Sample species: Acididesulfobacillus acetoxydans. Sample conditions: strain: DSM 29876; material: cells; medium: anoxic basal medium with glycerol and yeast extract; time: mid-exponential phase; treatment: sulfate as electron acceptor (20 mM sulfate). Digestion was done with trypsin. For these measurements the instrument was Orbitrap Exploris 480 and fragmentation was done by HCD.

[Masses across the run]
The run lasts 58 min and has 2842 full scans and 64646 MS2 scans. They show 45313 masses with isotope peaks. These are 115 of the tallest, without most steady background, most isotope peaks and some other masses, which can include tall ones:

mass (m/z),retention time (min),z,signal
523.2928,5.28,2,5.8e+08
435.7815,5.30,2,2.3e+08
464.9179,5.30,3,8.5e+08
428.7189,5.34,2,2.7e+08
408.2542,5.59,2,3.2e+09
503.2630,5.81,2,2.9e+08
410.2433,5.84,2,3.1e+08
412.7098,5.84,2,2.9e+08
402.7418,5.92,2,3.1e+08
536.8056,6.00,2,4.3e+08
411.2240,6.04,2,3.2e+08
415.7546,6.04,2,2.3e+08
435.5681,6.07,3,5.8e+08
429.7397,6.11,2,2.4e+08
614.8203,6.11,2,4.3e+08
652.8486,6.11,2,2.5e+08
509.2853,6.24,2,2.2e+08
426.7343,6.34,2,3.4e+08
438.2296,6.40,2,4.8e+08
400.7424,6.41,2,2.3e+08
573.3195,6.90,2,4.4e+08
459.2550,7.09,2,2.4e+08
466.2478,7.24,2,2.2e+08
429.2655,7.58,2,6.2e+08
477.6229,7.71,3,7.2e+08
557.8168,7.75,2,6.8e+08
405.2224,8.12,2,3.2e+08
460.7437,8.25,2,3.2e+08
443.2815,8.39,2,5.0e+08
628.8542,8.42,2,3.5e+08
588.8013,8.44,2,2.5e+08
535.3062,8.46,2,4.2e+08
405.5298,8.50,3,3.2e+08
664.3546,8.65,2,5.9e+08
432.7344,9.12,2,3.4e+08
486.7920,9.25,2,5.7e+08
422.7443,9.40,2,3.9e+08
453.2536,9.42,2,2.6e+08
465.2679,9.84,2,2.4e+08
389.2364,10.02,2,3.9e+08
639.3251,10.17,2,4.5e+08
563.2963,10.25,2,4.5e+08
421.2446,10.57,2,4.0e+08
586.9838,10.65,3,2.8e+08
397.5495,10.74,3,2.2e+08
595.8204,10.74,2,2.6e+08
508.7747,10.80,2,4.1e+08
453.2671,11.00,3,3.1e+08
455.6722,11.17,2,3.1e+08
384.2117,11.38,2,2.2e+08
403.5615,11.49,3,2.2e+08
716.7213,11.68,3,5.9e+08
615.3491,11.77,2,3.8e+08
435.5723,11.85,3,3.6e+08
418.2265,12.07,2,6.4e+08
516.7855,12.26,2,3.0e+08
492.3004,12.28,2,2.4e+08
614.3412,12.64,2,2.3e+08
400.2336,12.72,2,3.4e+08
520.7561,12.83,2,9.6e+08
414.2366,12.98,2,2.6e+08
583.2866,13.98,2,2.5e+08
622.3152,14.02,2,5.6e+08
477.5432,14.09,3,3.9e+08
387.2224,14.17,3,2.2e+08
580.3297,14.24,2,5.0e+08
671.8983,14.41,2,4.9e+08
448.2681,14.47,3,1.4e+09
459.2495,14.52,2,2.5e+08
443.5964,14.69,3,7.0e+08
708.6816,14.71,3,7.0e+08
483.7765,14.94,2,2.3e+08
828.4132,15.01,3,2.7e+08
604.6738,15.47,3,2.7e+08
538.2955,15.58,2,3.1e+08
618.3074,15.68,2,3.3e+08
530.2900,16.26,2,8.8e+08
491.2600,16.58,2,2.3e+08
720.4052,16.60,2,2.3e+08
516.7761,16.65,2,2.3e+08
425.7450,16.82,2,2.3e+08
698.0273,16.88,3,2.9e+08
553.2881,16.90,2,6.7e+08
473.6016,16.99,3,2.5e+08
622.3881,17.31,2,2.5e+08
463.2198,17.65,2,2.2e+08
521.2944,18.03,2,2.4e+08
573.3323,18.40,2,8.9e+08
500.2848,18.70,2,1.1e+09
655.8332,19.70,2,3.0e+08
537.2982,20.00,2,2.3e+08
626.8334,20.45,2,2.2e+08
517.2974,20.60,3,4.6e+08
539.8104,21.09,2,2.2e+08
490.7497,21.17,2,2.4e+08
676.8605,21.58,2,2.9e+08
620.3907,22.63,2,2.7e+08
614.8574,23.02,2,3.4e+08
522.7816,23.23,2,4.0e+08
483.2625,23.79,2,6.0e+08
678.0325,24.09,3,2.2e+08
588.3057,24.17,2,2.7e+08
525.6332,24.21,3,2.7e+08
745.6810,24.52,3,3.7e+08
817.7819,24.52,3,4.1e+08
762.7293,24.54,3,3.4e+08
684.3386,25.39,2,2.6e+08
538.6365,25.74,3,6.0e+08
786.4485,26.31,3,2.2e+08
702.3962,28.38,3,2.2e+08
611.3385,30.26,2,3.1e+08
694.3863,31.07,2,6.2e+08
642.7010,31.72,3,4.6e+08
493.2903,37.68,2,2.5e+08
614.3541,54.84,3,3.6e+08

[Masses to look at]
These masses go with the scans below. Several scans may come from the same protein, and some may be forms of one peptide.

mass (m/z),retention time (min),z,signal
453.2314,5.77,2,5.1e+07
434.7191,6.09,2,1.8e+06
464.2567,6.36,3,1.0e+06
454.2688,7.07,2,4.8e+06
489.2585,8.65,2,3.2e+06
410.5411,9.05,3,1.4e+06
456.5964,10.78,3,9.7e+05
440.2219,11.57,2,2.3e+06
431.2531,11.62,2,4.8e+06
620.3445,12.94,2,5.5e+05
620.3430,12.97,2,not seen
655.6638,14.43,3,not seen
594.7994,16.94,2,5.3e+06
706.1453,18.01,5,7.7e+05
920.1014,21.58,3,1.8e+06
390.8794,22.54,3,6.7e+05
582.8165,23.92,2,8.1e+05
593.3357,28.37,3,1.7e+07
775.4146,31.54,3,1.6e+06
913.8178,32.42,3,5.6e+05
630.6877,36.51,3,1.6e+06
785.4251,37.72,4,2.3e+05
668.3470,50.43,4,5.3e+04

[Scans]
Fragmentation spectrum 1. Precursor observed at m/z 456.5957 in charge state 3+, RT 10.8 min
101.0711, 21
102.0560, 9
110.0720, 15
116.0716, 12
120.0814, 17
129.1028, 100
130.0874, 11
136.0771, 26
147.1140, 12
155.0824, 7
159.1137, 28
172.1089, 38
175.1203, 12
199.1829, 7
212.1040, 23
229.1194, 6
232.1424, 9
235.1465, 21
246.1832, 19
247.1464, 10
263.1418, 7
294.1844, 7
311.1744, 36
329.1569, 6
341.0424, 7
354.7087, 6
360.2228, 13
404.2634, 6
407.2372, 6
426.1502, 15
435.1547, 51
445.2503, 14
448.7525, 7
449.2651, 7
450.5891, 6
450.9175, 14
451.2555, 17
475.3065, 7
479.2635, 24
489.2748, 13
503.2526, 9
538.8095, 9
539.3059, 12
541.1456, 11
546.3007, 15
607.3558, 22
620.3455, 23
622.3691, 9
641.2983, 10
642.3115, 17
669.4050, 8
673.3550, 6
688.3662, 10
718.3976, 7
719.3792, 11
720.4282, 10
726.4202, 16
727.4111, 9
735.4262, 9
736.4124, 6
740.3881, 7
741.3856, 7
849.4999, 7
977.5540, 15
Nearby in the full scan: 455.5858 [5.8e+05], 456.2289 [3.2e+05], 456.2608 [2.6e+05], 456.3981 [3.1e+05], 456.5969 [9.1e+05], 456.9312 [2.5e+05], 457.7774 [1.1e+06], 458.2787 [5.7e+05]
Call: KYVEIQKGQFK
Assignment confidence: 99%
From: Isoleucine--tRNA ligase (ileS, A0A8S0W560)
Assigned peaks:
ion	m/z
Imm-Q	101.0711
Imm-E	102.0560
Imm-F	120.0814
y1-H2O	129.1028
y1-NH3	130.0874
Imm-Y	136.0771
y1	147.1140
y2	294.1844
prec-H2O^3	450.5891
prec-NH3^3	450.9175
prec-NH3^3 iso1	451.2555
y4	479.2635
y8^2	489.2748
b4-NH3	503.2526
y9^2	538.8095
y9^2 iso1	539.3059
y5	607.3558
y10^2	620.3455
y6-NH3	718.3976
y6	735.4262
y8	977.5540

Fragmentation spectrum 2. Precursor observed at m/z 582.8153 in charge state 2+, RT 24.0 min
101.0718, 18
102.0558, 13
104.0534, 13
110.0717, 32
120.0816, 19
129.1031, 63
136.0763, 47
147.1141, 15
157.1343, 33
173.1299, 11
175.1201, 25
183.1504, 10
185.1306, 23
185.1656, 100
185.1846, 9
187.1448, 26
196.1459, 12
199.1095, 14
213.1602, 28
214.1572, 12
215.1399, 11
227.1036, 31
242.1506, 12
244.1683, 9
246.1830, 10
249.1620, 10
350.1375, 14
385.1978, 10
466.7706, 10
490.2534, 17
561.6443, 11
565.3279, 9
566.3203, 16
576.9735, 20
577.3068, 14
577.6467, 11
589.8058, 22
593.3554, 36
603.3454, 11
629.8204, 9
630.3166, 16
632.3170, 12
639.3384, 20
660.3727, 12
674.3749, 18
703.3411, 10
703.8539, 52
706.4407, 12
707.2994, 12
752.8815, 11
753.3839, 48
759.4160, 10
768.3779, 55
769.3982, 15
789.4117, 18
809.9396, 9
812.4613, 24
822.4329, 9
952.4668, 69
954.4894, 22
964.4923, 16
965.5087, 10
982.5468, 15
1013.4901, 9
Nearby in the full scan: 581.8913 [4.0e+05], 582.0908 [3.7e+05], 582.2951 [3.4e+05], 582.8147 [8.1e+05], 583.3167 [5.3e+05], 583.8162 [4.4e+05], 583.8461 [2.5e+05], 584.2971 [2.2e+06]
Call: VIYDAIEDVK
Assignment confidence: 99%
From: Translation initiation factor IF-2 (infB, A0A8S0W4N6)
Assigned peaks:
ion	m/z
Imm-E	102.0558
y1-H2O	129.1031
Imm-Y	136.0763
y1	147.1141
a2	185.1656
b2	213.1602
y2	246.1830
internal-YDA	350.1375
y4	490.2534
y5	603.3454
y6	674.3749
y7	789.4117
y8	952.4668

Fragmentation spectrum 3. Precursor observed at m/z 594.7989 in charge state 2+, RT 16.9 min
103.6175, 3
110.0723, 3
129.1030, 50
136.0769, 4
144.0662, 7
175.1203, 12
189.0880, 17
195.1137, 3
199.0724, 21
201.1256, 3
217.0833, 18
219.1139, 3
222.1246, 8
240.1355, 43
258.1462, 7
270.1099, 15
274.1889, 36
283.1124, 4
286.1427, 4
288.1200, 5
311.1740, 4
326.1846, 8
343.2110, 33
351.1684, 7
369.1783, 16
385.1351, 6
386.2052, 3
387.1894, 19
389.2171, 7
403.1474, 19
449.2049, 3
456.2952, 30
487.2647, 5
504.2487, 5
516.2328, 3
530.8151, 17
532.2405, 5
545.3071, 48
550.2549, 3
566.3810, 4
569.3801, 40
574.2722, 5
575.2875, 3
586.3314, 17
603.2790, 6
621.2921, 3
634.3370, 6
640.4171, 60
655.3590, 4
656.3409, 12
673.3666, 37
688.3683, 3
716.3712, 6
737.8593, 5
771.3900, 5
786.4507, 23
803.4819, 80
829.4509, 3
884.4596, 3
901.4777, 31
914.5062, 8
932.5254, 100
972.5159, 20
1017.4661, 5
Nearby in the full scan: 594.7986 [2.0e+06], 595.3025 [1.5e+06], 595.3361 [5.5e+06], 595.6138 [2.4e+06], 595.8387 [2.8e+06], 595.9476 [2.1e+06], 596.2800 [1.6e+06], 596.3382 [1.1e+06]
Call: DTADLQGVDVR
Assignment confidence: 99%
From: Translation initiation factor IF-2 (infB, A0A8S0W4N6)
Assigned peaks:
ion	m/z
y1	175.1203
a2	189.0880
b2-H2O	199.0724
b2	217.0833
b3-H2O	270.1099
y2	274.1889
b3	288.1200
b4-H2O	385.1351
y3	389.2171
b4	403.1474
b5	516.2328
y5	545.3071
y6-H2O	655.3590
y6-NH3	656.3409
y6	673.3666
y7	786.4507
y8-NH3	884.4596
y8	901.4777
y9	972.5159
Probably co-isolated: EKEYALLPAR/2 at m/z 595.34, with b2 258.1462, y3 343.2110, b3 387.1894, y4 456.2952, b4 550.2549, y5 569.3801, b5 621.2921, y6 640.4171, y7 803.4819, y8 932.5254

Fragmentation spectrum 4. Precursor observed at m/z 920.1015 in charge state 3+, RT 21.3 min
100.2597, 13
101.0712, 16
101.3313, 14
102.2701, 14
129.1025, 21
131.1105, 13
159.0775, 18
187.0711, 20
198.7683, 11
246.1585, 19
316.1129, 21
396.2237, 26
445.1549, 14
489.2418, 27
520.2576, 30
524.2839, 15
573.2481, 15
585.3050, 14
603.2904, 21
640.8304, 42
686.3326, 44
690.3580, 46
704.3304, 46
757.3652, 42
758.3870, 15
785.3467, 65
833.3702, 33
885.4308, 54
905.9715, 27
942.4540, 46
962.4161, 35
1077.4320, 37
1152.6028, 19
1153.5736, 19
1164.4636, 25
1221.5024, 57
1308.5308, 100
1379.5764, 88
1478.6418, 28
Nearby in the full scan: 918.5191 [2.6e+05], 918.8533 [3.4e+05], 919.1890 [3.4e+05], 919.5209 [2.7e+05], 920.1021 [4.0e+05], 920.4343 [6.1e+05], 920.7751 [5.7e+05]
Call: DAEEKIAQGPLQVASGSDEETNGGEAR
Assignment confidence: 99%
From: Translation initiation factor IF-2 (infB, A0A8S0W4N6)
Assigned peaks:
ion	m/z
Imm-Q	101.0712
a2	159.0775
b2	187.0711
y2	246.1585
b3	316.1129
internal-QGPL	396.2237
b4	445.1549
y5	489.2418
b10^2	520.2576
b5	573.2481
y6	603.2904
b12^2	640.8304
b6	686.3326
b13^2	690.3580
y7	704.3304
b7	757.3652
y8	833.3702
b8	885.4308
b9	942.4540
y9	962.4161
y10	1077.4320
b11	1152.6028
y11	1164.4636
y12	1221.5024
y13	1308.5308
y14	1379.5764
y15	1478.6418

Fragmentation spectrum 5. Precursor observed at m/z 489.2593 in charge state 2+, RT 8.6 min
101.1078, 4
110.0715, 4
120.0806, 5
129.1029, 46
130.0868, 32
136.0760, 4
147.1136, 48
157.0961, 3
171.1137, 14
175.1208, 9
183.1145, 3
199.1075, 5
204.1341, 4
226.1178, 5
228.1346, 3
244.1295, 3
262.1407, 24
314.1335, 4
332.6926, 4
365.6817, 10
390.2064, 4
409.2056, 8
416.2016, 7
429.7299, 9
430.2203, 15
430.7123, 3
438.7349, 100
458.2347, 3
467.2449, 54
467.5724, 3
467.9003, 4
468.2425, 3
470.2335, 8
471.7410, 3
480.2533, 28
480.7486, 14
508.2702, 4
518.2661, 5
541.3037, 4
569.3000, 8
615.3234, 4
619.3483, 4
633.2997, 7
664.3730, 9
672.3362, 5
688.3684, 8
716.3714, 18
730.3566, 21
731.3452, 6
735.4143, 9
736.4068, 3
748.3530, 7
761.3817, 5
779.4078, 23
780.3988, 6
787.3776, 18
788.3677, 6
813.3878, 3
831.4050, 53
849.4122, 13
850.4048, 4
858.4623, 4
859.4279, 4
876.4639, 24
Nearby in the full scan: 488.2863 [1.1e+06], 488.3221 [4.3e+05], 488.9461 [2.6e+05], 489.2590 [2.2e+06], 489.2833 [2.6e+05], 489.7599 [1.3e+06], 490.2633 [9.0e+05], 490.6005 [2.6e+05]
Call: TPDRVFDK
Assignment confidence: 99%
From: Translation initiation factor IF-2 (infB, A0A8S0W4N6)
Assigned peaks:
ion	m/z
Imm-K	101.1078
Imm-F	120.0806
y1-H2O	129.1029
y1-NH3	130.0868
y1	147.1136
a2	171.1137
b2	199.1075
y2-H2O	244.1295
y2	262.1407
b3	314.1335
y5^2	332.6926
y6^2	390.2064
y3	409.2056
b7^2	416.2016
y7-H2O^2	429.7299
y7-NH3^2	430.2203
y7^2	438.7349
b4	470.2335
prec-H2O^2	480.2533
prec-NH3^2	480.7486
y4	508.2702
b5	569.3000
internal-PDRVF	615.3234
y5	664.3730
b6	716.3714
y6-H2O	761.3817
y6	779.4078
b7-H2O	813.3878
b7	831.4050
y7-H2O	858.4623
y7-NH3	859.4279
y7	876.4639

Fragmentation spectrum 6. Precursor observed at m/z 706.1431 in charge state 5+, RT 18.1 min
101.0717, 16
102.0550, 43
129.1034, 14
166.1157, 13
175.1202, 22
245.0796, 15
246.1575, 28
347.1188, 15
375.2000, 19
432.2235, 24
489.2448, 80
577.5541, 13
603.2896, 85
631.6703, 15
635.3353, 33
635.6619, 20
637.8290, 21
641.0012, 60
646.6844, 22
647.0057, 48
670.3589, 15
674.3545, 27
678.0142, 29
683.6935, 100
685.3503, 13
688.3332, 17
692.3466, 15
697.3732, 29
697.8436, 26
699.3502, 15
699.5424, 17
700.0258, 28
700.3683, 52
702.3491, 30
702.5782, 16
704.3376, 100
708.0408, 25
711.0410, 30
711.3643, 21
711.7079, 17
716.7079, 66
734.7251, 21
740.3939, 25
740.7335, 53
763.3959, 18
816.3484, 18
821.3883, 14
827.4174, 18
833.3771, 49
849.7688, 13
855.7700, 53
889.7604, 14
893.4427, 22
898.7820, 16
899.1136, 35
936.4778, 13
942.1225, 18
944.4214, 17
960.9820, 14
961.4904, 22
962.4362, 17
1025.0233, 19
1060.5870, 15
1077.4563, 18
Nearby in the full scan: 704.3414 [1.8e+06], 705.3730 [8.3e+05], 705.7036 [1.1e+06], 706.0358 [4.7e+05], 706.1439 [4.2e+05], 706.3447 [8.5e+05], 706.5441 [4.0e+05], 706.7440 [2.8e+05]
Compared with scan 4, this peptide measures about 768.40 Da heavier. Shared peaks include that scan's y2, y5, y6, y7, y8, y9 and y10. Moved by the same mass, divided by the ion's charge: scan 4's b12^2 to 1025.0233 (b19^2 here).
Call: QSSRPGRDAEEKIAQGPLQVASGSDEETNGGEAR
Assignment confidence: 90%
From: Translation initiation factor IF-2 (infB, A0A8S0W4N6)
Assigned peaks:
ion	m/z
a1	101.0717
Imm-E	102.0550
y1	175.1202
internal-DE	245.0796
y2	246.1575
y3	375.2000
y4	432.2235
y5	489.2448
y6	603.2896
b18^3	641.0012
b19^3	683.6935
y7	704.3376
b20^3	716.7079
b21^3	740.3939
b21^3 iso1	740.7335
b14^2	763.3959
y8-NH3	816.3484
b15^2	827.4174
y8	833.3771
b25^3	855.7700
b26^3	898.7820
b26^3 iso1	899.1136
y9-H2O	944.4214
y9	962.4362
b19^2	1025.0233
y10	1077.4563

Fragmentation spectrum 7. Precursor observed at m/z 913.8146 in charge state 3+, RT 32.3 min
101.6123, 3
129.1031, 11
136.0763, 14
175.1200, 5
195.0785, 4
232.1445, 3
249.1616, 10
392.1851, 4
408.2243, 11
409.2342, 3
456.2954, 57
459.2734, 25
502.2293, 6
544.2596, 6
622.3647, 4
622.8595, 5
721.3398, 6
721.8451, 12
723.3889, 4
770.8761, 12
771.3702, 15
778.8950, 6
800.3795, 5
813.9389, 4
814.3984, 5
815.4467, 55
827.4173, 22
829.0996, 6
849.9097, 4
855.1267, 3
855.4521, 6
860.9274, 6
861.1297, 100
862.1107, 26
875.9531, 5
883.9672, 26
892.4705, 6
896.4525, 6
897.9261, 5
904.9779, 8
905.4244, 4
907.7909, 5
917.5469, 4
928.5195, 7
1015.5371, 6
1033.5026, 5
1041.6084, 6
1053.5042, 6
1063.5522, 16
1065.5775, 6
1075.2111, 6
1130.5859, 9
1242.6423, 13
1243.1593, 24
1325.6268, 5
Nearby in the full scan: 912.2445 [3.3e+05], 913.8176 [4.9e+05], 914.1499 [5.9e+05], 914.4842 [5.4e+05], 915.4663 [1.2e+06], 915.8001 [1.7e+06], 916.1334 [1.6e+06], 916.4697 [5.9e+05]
Call: ASPPQETSYRQPEQVLIPFDPALR
Assignment confidence: 90%
From: Uncharacterized protein (DEACI_0238, A0A8S0XCY4)
Assigned peaks:
ion	m/z
Imm-Y	136.0763
y1	175.1200
y7^2	408.2243
y4	456.2954
b14^2	800.3795
y7	815.4467
b15^2	849.9097
b16-NH3^2	897.9261
prec-H2O^3	907.7909
y8	928.5195
y9	1041.6084
y18^2	1065.5775
y21^2	1242.6423
b12-NH3	1325.6268

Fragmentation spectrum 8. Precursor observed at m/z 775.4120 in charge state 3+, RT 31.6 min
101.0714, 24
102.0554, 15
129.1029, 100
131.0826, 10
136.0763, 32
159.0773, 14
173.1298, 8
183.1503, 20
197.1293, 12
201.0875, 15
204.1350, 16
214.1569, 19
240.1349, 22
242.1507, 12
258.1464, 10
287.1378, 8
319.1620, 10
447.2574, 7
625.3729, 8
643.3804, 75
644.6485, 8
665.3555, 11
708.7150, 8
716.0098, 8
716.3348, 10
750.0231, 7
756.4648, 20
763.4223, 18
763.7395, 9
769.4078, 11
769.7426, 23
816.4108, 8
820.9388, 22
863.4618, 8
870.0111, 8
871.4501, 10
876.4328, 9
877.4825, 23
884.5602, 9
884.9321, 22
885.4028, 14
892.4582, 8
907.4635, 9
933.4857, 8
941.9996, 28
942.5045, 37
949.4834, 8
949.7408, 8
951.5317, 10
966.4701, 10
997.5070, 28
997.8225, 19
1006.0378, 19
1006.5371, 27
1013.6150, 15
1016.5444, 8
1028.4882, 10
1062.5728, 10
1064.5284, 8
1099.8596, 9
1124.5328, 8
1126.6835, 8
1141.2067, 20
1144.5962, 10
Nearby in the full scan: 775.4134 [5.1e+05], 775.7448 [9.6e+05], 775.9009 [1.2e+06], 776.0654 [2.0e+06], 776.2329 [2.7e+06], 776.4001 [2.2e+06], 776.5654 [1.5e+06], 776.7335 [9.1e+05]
Call: EALQEIDQVKWIPAWGRER
Assignment confidence: 90%
From: Isoleucine--tRNA ligase (ileS, A0A8S0W560)
Assigned peaks:
ion	m/z
Imm-Q	101.0714
a1	102.0554
b2	201.0875
y2-NH3	287.1378
y17^3	708.7150
y12^2	763.4223
prec-H2O^3	769.4078
prec-NH3^3	769.7426
y13^2	820.9388
y7	871.4501
y14^2	877.4825
y15-NH3^2	933.4857
y15^2	941.9996
y15^2 iso1	942.5045
y16-NH3^2	997.5070
y16^2	1006.0378
y16^2 iso1	1006.5371
y17^2	1062.5728

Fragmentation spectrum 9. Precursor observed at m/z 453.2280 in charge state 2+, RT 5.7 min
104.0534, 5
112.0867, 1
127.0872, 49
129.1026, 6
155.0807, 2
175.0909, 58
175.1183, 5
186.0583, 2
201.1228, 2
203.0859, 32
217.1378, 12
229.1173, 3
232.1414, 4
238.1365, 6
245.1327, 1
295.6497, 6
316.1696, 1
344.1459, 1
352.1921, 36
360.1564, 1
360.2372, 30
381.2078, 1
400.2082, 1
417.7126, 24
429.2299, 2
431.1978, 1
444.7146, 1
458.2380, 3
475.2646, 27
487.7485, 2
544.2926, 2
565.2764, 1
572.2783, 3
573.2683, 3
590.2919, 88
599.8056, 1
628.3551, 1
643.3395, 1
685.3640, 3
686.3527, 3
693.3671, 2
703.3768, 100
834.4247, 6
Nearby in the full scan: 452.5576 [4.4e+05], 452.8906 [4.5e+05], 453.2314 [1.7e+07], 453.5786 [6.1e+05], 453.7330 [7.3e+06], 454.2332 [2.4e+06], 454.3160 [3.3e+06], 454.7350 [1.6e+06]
Call: AMIDDKGR
Assignment confidence: 90%
From: Translation initiation factor IF-2 (infB, A0A8S0W4N6)
Assigned peaks:
ion	m/z
Imm-M	104.0534
Imm-R-NH3	112.0867
a2	175.0909
y1	175.1183
internal-ID-CO	201.1228
b2	203.0859
internal-MI-CO	217.1378
internal-ID	229.1173
y2	232.1414
y4^2	238.1365
internal-MI	245.1327
y5^2	295.6497
b3	316.1696
internal-IDD	344.1459
y6^2	352.1921
y3	360.2372
y7^2	417.7126
b4	431.1978
prec-NH3^2	444.7146
y4-NH3	458.2380
y4	475.2646
y5-H2O	572.2783
y5-NH3	573.2683
y5	590.2919
y6-H2O	685.3640
y6-NH3	686.3527
y6	703.3768
y7	834.4247

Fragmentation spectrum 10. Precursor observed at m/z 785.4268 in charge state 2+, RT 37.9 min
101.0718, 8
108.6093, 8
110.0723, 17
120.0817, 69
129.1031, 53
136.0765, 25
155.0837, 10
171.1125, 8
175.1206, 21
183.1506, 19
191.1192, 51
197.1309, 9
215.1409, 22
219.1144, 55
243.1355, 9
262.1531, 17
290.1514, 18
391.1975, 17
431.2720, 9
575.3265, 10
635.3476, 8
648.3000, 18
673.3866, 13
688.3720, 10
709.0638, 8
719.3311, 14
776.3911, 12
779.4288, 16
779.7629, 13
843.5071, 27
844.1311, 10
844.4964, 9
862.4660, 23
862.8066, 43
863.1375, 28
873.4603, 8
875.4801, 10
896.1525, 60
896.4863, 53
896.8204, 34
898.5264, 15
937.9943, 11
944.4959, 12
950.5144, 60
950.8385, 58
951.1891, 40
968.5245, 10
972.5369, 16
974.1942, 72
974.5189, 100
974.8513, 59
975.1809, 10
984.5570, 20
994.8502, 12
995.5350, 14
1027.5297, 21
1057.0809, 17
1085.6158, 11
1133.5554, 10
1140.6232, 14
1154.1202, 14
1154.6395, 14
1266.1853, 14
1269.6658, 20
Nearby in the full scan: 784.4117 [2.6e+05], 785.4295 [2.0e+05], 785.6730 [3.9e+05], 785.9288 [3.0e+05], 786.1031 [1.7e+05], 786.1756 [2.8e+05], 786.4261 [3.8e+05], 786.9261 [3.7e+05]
Call: unknown

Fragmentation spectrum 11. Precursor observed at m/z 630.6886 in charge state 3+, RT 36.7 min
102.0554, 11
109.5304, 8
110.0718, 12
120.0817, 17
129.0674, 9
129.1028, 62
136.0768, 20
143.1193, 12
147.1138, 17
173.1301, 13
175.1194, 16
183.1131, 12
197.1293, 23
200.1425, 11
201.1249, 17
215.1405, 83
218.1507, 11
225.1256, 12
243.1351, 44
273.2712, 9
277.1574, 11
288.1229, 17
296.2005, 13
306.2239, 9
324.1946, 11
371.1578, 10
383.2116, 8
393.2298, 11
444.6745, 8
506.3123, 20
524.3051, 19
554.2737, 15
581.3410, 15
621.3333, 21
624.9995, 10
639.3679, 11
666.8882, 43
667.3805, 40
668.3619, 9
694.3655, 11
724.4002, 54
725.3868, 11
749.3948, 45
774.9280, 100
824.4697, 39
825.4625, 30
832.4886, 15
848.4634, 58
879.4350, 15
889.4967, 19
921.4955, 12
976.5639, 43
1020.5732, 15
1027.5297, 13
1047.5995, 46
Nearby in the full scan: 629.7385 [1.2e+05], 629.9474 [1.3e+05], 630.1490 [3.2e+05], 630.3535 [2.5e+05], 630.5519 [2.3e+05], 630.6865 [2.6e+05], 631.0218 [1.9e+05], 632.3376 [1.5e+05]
Call: ELVTDATIAKVQDIFAR
Assignment confidence: 99%
From: Isoleucine--tRNA ligase (ileS, A0A8S0W560)
Assigned peaks:
ion	m/z
a1	102.0554
Imm-F	120.0817
internal-VT-CO	173.1301
y1	175.1194
internal-VT-H2O	183.1131
internal-VT	201.1249
a2	215.1405
b2-H2O	225.1256
b2	243.1351
internal-TDA	288.1229
b3-H2O	324.1946
y3	393.2298
y4	506.3123
y9^2	524.3051
y5	621.3333
prec-NH3^3	624.9995
y12^2	666.8882
y13^2	724.4002
y6	749.3948
y14^2	774.9280
y15^2	824.4697
y7	848.4634
y8	976.5639
y9	1047.5995

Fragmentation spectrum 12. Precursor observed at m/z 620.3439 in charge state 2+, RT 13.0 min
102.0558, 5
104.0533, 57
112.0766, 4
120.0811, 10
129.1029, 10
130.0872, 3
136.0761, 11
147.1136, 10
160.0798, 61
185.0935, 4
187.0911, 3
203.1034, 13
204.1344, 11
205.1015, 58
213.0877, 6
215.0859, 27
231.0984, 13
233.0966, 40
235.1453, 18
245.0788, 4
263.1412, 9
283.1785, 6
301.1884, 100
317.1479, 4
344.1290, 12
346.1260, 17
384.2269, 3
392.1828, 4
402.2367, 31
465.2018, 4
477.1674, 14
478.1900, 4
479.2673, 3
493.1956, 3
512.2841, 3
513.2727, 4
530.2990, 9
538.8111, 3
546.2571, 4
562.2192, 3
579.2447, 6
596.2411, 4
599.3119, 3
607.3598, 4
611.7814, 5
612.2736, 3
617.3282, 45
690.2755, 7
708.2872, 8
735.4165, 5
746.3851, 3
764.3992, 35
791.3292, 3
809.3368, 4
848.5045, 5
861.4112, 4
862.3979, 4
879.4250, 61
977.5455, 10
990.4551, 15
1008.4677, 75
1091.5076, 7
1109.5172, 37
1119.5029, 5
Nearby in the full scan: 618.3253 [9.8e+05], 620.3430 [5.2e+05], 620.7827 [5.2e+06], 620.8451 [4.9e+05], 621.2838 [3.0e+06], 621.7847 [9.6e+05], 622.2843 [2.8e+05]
Against scan 1, this peptide measures about 128.09 Da lighter. The peaks in common include scan 1's y1, y4, y5, y6, y8 and y9^2.
Call: YVEIQKGQFK
Assignment confidence: 90%
From: Isoleucine--tRNA ligase (ileS, A0A8S0W560)
Assigned peaks:
ion	m/z
Imm-E	102.0558
Imm-F	120.0811
y1-H2O	129.1029
y1-NH3	130.0872
Imm-Y	136.0761
y1	147.1136
a2	235.1453
b2	263.1412
b3	392.1828
y4	479.2673
y9-NH3^2	530.2990
y9^2	538.8111
y5	607.3598
y6	735.4165
y7	848.5045
y8	977.5455
Probably co-isolated: MTEDFSQTPGK/2 at m/z 620.78, with y2 204.1344, b2 233.0966, y3 301.1884, y4 402.2367, b4 477.1674, y6 617.3282, y7 764.3992, y8 879.4250, y9 1008.4677, y10 1109.5172

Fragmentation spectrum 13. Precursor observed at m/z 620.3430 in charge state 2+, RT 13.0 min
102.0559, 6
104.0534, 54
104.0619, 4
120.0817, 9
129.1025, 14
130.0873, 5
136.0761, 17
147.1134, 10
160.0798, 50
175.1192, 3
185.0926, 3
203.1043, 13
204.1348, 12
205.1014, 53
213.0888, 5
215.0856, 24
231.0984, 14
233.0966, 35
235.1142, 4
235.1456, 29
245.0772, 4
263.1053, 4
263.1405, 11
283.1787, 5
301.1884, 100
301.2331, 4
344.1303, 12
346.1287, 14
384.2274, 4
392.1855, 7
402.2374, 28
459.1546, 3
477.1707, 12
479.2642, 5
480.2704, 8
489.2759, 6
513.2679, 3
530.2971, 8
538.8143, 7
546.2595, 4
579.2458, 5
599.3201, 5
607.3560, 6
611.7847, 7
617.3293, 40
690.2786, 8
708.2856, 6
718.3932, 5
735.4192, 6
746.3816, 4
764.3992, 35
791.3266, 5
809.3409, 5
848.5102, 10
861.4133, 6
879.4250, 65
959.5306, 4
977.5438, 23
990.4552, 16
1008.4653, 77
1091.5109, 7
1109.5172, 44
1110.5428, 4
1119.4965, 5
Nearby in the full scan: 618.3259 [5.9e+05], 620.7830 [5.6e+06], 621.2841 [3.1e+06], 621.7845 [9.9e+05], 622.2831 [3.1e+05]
The same precursor as scan 12 and at about the same time. The peaks in common include scan 12's b3, y1, y4, y5, y6, y7, y8 and y9^2.
Call: YVEIQKGQFK
Assignment confidence: 99%
From: Isoleucine--tRNA ligase (ileS, A0A8S0W560)
Assigned peaks:
ion	m/z
Imm-E	102.0559
Imm-F	120.0817
y1-H2O	129.1025
y1-NH3	130.0873
Imm-Y	136.0761
y1	147.1134
a2	235.1456
b2	263.1405
b3	392.1855
y4	479.2642
y8-H2O^2	480.2704
y8^2	489.2759
y9-NH3^2	530.2971
y9^2	538.8143
y5	607.3560
y6-NH3	718.3932
y6	735.4192
y7	848.5102
y8-H2O	959.5306
y8	977.5438
Probably co-isolated: MTEDFSQTPGK/2 at m/z 620.78, with y2 204.1348, b2 233.0966, y3 301.1884, y4 402.2374, b4 477.1707, y6 617.3293, y7 764.3992, y8 879.4250, y9 1008.4653, y10 1109.5172

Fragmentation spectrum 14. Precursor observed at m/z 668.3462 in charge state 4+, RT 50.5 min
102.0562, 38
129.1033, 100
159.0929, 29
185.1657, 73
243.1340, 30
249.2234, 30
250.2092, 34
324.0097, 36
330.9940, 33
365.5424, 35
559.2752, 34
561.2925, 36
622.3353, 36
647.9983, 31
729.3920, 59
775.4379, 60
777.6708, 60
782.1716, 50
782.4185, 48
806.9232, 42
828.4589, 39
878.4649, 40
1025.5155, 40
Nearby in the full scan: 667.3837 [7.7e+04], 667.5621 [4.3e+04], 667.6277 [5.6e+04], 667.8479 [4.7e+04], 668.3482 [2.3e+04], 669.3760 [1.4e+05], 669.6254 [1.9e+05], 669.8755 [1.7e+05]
Call: KLVWWDSAK[Acetyl]SLWLGNDGPDVVDK
Assignment confidence: 55%
Other candidates: K[Acetyl]LVWWDSAKSLWLGNDGPDVVDK (confidence 5%)
The site of the modification is ambiguous.
From: Formate dehydrogenase, nitrate-inducible, major subunit (DEACI_2866, A0A8S0VXR2), if the peptide is right
Assigned peaks for the leading candidate:
ion	m/z
y1-H2O	129.1033
Imm-W	159.0929
b10^2	622.3353
b16^3	647.9983
y7	729.3920
b13^2	828.4589
y16^2	878.4649

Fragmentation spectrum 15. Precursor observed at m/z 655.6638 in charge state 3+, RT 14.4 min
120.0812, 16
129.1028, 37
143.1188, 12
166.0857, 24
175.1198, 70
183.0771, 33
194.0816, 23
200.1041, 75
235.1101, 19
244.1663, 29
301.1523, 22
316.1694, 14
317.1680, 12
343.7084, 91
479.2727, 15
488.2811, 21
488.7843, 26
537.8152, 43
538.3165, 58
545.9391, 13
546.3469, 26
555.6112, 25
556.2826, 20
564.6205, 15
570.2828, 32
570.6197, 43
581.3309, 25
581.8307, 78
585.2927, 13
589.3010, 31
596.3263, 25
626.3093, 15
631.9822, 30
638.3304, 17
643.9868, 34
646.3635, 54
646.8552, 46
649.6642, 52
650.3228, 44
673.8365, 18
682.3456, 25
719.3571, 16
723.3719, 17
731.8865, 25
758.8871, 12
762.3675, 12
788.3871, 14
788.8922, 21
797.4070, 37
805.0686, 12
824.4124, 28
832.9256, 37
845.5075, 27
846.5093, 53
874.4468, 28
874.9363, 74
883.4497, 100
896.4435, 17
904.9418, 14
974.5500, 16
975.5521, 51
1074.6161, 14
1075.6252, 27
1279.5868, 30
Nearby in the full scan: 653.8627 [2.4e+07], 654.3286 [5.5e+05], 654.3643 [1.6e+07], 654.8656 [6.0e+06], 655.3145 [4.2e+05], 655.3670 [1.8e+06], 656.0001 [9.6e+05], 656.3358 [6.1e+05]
Call: AQTAMVGDRSFDVQGARR
Assignment confidence: 90%
From: 5'-nucleotidase (DEACI_2595, A0A8S0XY23)
Assigned peaks:
ion	m/z
Imm-F	120.0812
y1	175.1198
b2-NH3	183.0771
b2	200.1041
internal-SF	235.1101
b3	301.1523
y6^2	343.7084
y16^3	589.3010
y10^2	596.3263
prec-H2O^3	649.6642
y12-NH3^2	673.8365
y12^2	682.3456
y13-NH3^2	723.3719
y13^2	731.8865
y14-NH3^2	788.8922
y14^2	797.4070
y15-NH3^2	824.4124
y15^2	832.9256
y16-H2O^2	874.4468
y16-NH3^2	874.9363
y16^2	883.4497
b12	1279.5868

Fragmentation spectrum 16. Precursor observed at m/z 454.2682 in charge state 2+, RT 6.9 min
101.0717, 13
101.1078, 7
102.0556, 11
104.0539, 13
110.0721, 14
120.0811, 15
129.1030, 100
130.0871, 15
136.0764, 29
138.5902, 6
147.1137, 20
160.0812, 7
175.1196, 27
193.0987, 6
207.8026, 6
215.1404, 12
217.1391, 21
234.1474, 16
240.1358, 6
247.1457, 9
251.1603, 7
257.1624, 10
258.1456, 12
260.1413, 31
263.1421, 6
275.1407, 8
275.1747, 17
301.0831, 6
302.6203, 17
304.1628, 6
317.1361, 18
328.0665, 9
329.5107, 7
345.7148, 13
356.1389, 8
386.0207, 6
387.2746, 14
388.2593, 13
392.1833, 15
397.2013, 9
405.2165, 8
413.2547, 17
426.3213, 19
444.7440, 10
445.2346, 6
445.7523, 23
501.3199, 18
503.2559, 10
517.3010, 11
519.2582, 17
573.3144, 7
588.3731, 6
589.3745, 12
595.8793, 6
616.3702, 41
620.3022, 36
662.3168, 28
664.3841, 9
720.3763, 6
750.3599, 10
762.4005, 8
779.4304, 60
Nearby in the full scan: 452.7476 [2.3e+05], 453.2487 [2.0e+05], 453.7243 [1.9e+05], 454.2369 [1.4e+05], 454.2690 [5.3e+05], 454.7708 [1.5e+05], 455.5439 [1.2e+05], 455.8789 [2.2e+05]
Relative to scan 1, the neutral mass is about 460.24 Da lighter. The peaks in common include that scan's y1. Shifted by that mass: scan 1's y6 to 275.1747 (y2 here), y8 to 517.3010 (y4 here).
Call: KYVEIQK
Assignment confidence: 99%
From: Isoleucine--tRNA ligase (ileS, A0A8S0W560)
Assigned peaks:
ion	m/z
Imm-Q	101.0717
a1	101.1078
Imm-E	102.0556
y1-H2O	129.1030
y1-NH3	130.0871
Imm-Y	136.0764
y1	147.1137
y2-H2O	257.1624
y2-NH3	258.1456
b2-NH3	275.1407
y2	275.1747
y3	388.2593
internal-YVE	392.1833
prec-NH3^2	445.7523
b4-NH3	503.2559
y4	517.3010
y5	616.3702
y6-NH3	762.4005
y6	779.4304

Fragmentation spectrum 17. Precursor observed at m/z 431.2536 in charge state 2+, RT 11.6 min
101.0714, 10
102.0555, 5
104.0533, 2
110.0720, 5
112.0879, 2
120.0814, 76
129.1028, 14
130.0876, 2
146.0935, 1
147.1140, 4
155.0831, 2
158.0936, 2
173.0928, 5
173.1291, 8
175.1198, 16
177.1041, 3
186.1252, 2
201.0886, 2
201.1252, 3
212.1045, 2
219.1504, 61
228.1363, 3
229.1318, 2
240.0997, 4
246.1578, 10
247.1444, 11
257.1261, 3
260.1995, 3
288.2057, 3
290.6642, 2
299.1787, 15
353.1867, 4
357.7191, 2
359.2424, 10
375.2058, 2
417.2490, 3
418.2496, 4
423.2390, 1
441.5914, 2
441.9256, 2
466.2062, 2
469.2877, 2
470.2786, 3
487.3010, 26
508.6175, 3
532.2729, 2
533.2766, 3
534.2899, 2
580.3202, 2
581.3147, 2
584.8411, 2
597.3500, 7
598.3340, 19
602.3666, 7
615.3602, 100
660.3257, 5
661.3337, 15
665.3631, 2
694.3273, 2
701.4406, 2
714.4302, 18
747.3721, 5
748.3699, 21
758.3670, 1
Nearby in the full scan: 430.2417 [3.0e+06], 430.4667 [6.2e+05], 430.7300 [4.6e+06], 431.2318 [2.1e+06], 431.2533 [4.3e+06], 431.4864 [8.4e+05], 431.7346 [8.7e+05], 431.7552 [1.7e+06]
Call: FVQQLAR
Assignment confidence: 99%
From: Methylmalonyl-CoA mutase C-terminal domain protein (DEACI_2478, A0A8S0W8F5)
Assigned peaks:
ion	m/z
Imm-Q	101.0714
Imm-R-NH3	112.0879
Imm-F	120.0814
y1-NH3	158.0936
y1	175.1198
a2	219.1504
internal-VQ	228.1363
b2-H2O	229.1318
y2	246.1578
b2	247.1444
internal-QQ	257.1261
y6^2	357.7191
y3	359.2424
b3	375.2058
y4-H2O	469.2877
y4-NH3	470.2786
y4	487.3010
b5-H2O	598.3340
y5	615.3602
y6	714.4302

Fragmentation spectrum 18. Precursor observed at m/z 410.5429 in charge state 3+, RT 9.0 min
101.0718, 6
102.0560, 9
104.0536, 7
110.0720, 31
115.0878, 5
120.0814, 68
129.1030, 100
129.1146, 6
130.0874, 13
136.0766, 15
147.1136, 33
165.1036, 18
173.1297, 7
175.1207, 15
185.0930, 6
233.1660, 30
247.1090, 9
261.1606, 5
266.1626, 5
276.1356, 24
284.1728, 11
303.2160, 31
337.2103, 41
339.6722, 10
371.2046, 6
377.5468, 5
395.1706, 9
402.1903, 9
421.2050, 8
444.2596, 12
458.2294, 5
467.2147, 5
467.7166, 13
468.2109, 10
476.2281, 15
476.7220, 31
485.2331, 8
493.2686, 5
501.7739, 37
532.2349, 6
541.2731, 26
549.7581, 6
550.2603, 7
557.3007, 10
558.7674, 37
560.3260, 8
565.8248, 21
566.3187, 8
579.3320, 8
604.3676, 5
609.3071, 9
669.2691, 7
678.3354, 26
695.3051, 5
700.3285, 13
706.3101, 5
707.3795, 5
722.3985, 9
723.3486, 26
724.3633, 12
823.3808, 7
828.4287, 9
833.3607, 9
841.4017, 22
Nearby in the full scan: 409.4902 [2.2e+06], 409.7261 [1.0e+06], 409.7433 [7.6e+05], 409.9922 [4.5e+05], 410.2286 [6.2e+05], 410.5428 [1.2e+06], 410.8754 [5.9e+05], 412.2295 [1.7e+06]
Call: LFQYHGAEHK
Assignment confidence: 99%
From: PF07136 protein (DEACI_0374, A0A8S0XUU5)
Assigned peaks:
ion	m/z
Imm-Q	101.0718
Imm-E	102.0560
Imm-H	110.0720
Imm-F	120.0814
y1-H2O	129.1030
y1-NH3	130.0874
Imm-Y	136.0766
y1	147.1136
a2	233.1660
b2	261.1606
y2-H2O	266.1626
internal-FQ	276.1356
y2	284.1728
y6^2	339.6722
b3-H2O	371.2046
internal-HGAE	395.1706
y7^2	421.2050
y8-H2O^2	476.2281
y8-NH3^2	476.7220
y8^2	485.2331
y5	541.2731
y9-H2O^2	549.7581
y9-NH3^2	550.2603
y9^2	558.7674
y6	678.3354
y7-H2O	823.3808
y7	841.4017

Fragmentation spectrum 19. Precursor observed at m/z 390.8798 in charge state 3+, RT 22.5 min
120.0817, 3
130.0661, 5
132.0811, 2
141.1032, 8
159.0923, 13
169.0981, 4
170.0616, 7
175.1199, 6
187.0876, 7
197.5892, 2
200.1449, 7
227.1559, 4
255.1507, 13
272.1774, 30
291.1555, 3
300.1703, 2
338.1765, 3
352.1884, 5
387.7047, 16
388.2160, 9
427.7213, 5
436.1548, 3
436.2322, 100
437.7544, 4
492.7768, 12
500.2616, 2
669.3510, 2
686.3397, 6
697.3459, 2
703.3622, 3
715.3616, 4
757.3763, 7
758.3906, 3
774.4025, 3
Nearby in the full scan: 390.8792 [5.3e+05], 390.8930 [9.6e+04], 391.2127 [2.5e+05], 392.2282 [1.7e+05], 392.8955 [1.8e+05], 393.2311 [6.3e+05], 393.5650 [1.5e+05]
Call: WIPAWGRER
Assignment confidence: 99%
From: Isoleucine--tRNA ligase (ileS, A0A8S0W560)
Assigned peaks:
ion	m/z
internal-PA-CO	141.1032
Imm-W	159.0923
internal-PA	169.0981
y1	175.1199
a2	272.1774
y7^3	291.1555
b2	300.1703
y5^2	352.1884
y6^2	387.7047
y7-NH3^2	427.7213
y7^2	436.2322
y8^2	492.7768
y4-NH3	500.2616
y5-NH3	686.3397
internal-PAWGRE	697.3459
y5	703.3622
y6-NH3	757.3763
y6	774.4025

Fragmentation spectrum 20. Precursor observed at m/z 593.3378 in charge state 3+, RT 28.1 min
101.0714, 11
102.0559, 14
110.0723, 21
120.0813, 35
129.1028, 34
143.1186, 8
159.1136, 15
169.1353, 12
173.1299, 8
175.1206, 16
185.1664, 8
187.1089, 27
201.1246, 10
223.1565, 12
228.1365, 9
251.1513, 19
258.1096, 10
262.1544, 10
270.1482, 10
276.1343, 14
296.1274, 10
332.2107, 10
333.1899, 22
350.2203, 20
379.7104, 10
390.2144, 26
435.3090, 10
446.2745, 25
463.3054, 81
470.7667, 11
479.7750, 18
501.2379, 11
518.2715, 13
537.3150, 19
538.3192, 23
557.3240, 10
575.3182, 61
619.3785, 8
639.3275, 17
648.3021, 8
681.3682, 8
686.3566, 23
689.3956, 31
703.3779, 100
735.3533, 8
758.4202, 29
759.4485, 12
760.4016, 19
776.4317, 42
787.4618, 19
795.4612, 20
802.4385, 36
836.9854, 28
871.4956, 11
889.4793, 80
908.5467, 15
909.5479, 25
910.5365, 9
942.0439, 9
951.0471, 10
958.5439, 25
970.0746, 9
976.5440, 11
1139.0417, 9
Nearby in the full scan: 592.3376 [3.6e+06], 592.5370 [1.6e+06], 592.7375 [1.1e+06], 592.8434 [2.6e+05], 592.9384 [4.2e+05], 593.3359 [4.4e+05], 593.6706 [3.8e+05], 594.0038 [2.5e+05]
Call: HIVIPESISVQELASR
Assignment confidence: 99%
From: Translation initiation factor IF-2 (infB, A0A8S0W4N6)
Assigned peaks:
ion	m/z
Imm-Q	101.0714
Imm-E	102.0559
Imm-H	110.0723
internal-SV-CO	159.1136
internal-SI-CO	173.1299
y1	175.1206
internal-SV	187.1089
internal-SI	201.1246
a2	223.1565
internal-VQ	228.1365
b2	251.1513
internal-QE	258.1096
y2	262.1544
b3-H2O	332.2107
y3	333.1899
b3	350.2203
a4	435.3090
y4	446.2745
b4	463.3054
b9-H2O^2	479.7750
b10^2	538.3192
y5	575.3182
y6-NH3	686.3566
b6	689.3956
y6	703.3779
b7-H2O	758.4202
b7	776.4317
y7	802.4385
y8	889.4793
b9-H2O	958.5439
b9	976.5440

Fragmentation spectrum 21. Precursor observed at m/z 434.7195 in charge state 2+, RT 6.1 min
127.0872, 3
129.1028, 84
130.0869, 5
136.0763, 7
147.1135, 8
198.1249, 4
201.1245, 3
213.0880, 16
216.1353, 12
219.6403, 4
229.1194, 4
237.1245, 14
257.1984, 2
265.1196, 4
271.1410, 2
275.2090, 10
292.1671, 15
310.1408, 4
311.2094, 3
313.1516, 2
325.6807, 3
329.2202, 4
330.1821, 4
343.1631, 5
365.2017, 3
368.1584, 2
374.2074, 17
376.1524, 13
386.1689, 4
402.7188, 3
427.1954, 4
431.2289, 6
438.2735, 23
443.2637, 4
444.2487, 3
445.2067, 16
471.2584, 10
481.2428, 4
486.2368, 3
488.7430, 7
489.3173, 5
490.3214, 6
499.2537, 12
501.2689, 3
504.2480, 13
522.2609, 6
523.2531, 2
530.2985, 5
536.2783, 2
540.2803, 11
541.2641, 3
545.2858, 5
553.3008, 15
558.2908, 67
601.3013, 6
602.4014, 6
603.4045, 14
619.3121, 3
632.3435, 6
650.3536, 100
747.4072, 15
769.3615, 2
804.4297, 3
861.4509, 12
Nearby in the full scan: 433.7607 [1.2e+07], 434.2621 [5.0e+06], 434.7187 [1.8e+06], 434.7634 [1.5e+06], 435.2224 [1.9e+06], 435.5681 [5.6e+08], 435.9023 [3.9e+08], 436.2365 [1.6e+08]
Call: VGLDGHDR
Assignment confidence: 60%
From: Methylmalonyl-CoA mutase C-terminal domain protein (DEACI_2478, A0A8S0W8F5), if the peptide is right
Assigned peaks:
ion	m/z
a2	129.1028
y7	769.3615
Probably co-isolated: SKIDGGPPDYKK/3 at m/z 435.57, with y1 147.1135, b2 216.1353, y2 275.2090, b3 329.2202, y3 438.2735, b4 444.2487, b5 501.2689, y4 553.3008, b6 558.2908, y5 650.3536, y6 747.4072, y7 804.4297, y8 861.4509

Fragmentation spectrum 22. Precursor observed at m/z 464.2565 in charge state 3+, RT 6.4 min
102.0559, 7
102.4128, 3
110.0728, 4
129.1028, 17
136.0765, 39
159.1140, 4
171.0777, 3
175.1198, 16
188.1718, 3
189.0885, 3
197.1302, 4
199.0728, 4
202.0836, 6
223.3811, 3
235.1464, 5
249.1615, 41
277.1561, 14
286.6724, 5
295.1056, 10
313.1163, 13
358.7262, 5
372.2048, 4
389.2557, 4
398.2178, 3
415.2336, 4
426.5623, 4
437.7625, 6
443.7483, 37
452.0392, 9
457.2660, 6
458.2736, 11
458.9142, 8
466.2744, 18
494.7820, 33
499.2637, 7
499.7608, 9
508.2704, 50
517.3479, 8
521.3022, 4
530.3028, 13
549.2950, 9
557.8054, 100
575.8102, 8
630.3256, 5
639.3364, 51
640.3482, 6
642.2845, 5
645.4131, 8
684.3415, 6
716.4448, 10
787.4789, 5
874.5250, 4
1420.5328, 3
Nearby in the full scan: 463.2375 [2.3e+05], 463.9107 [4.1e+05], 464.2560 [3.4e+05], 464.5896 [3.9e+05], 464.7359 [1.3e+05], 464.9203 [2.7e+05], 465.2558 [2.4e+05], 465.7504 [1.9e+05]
Call: LYVEGKESPGRR
Assignment confidence: 99%
From: Isoleucine--tRNA ligase (ileS, A0A8S0W560)
Assigned peaks:
ion	m/z
Imm-E	102.0559
Imm-Y	136.0765
y1	175.1198
a2	249.1615
b2	277.1561
y10^3	372.2048
internal-SPGR	398.2178
y7^2	415.2336
y11^3	426.5623
y8^2	443.7483
y9-H2O^2	499.2637
y9-NH3^2	499.7608
y9^2	508.2704
y10-NH3^2	549.2950
y10^2	557.8054
y11-H2O^2	630.3256
y11^2	639.3364
y6-NH3	684.3415

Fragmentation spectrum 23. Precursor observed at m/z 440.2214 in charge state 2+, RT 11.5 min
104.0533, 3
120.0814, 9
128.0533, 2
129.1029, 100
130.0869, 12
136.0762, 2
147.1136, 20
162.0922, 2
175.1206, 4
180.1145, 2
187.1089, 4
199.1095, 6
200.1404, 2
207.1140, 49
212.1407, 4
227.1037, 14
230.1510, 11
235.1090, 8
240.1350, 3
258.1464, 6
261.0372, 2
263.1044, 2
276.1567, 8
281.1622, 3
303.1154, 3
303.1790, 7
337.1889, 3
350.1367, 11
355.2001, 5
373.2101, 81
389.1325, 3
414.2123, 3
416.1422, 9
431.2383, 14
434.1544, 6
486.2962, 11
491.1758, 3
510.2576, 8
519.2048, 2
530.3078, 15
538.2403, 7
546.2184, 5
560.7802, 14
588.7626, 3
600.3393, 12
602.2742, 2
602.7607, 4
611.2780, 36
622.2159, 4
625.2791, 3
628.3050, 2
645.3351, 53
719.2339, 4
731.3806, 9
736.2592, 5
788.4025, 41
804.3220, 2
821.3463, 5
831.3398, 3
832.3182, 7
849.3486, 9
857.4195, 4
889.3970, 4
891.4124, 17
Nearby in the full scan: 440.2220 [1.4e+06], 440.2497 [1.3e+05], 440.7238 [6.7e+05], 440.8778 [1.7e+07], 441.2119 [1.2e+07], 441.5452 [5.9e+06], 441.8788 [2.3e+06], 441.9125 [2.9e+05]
Call: SFDVQGAR
Assignment confidence: 99%
From: 5'-nucleotidase (DEACI_2595, A0A8S0XY23)
Assigned peaks:
ion	m/z
Imm-F	120.0814
y1	175.1206
a2	207.1140
b2	235.1090
y3	303.1790
b3	350.1367
y4-NH3	414.2123
y4	431.2383
y5	530.3078
y6-NH3	628.3050
y6	645.3351

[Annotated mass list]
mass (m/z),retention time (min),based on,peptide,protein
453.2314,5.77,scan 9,AMIDDKGR,infB
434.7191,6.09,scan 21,VGLDGHDR (uncertain),"Methylmalonyl-CoA mutase C-terminal domain protein (A0A8S0W8F5), if the peptide is right"
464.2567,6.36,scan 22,LYVEGKESPGRR,ileS
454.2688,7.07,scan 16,KYVEIQK,ileS
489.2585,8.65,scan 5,TPDRVFDK,infB
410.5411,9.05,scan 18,LFQYHGAEHK,PF07136 protein (A0A8S0XUU5)
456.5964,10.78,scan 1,KYVEIQKGQFK,ileS
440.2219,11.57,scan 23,SFDVQGAR,5'-nucleotidase (A0A8S0XY23)
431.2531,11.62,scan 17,FVQQLAR,Methylmalonyl-CoA mutase C-terminal domain protein (A0A8S0W8F5)
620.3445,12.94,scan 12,YVEIQKGQFK,ileS
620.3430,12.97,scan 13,YVEIQKGQFK,ileS
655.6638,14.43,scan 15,AQTAMVGDRSFDVQGARR,5'-nucleotidase (A0A8S0XY23)
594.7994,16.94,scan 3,DTADLQGVDVR,infB
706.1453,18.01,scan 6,QSSRPGRDAEEKIAQGPLQVASGSDEETNGGEAR,infB
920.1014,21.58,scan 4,DAEEKIAQGPLQVASGSDEETNGGEAR,infB
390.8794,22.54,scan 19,WIPAWGRER,ileS
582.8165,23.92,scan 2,VIYDAIEDVK,infB
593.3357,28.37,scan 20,HIVIPESISVQELASR,infB
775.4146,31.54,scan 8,EALQEIDQVKWIPAWGRER,ileS
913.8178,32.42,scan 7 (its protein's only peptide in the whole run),ASPPQETSYRQPEQVLIPFDPALR,Uncharacterized protein (A0A8S0XCY4) (rests on one peptide)
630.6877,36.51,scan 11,ELVTDATIAKVQDIFAR,ileS
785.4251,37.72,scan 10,not assigned,-
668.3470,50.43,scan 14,KLVWWDSAK[Acetyl]SLWLGNDGPDVVDK (uncertain),"Formate dehydrogenase, nitrate-inducible, major subunit (A0A8S0VXR2), if the peptide is right"

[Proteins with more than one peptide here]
- Scans 1, 8, 11, 12, 13, 16, 19 and 22: 7 peptides of Isoleucine--tRNA ligase (ileS, A0A8S0W560). These scans cover residues 131-141, 421-439, 473-489 and 727-738 of its 924 residues.
- Scans 2, 3, 4, 5, 6, 9 and 20: 7 peptides of Translation initiation factor IF-2 (infB, A0A8S0W4N6). These scans cover residues 74-107, 432-439, 469-484, 767-774, 915-925 and 929-938 of its 1048 residues.
- Scans 15 and 23: 2 peptides of 5'-nucleotidase (DEACI_2595, A0A8S0XY23). These scans cover residues 161-178 of its 216 residues.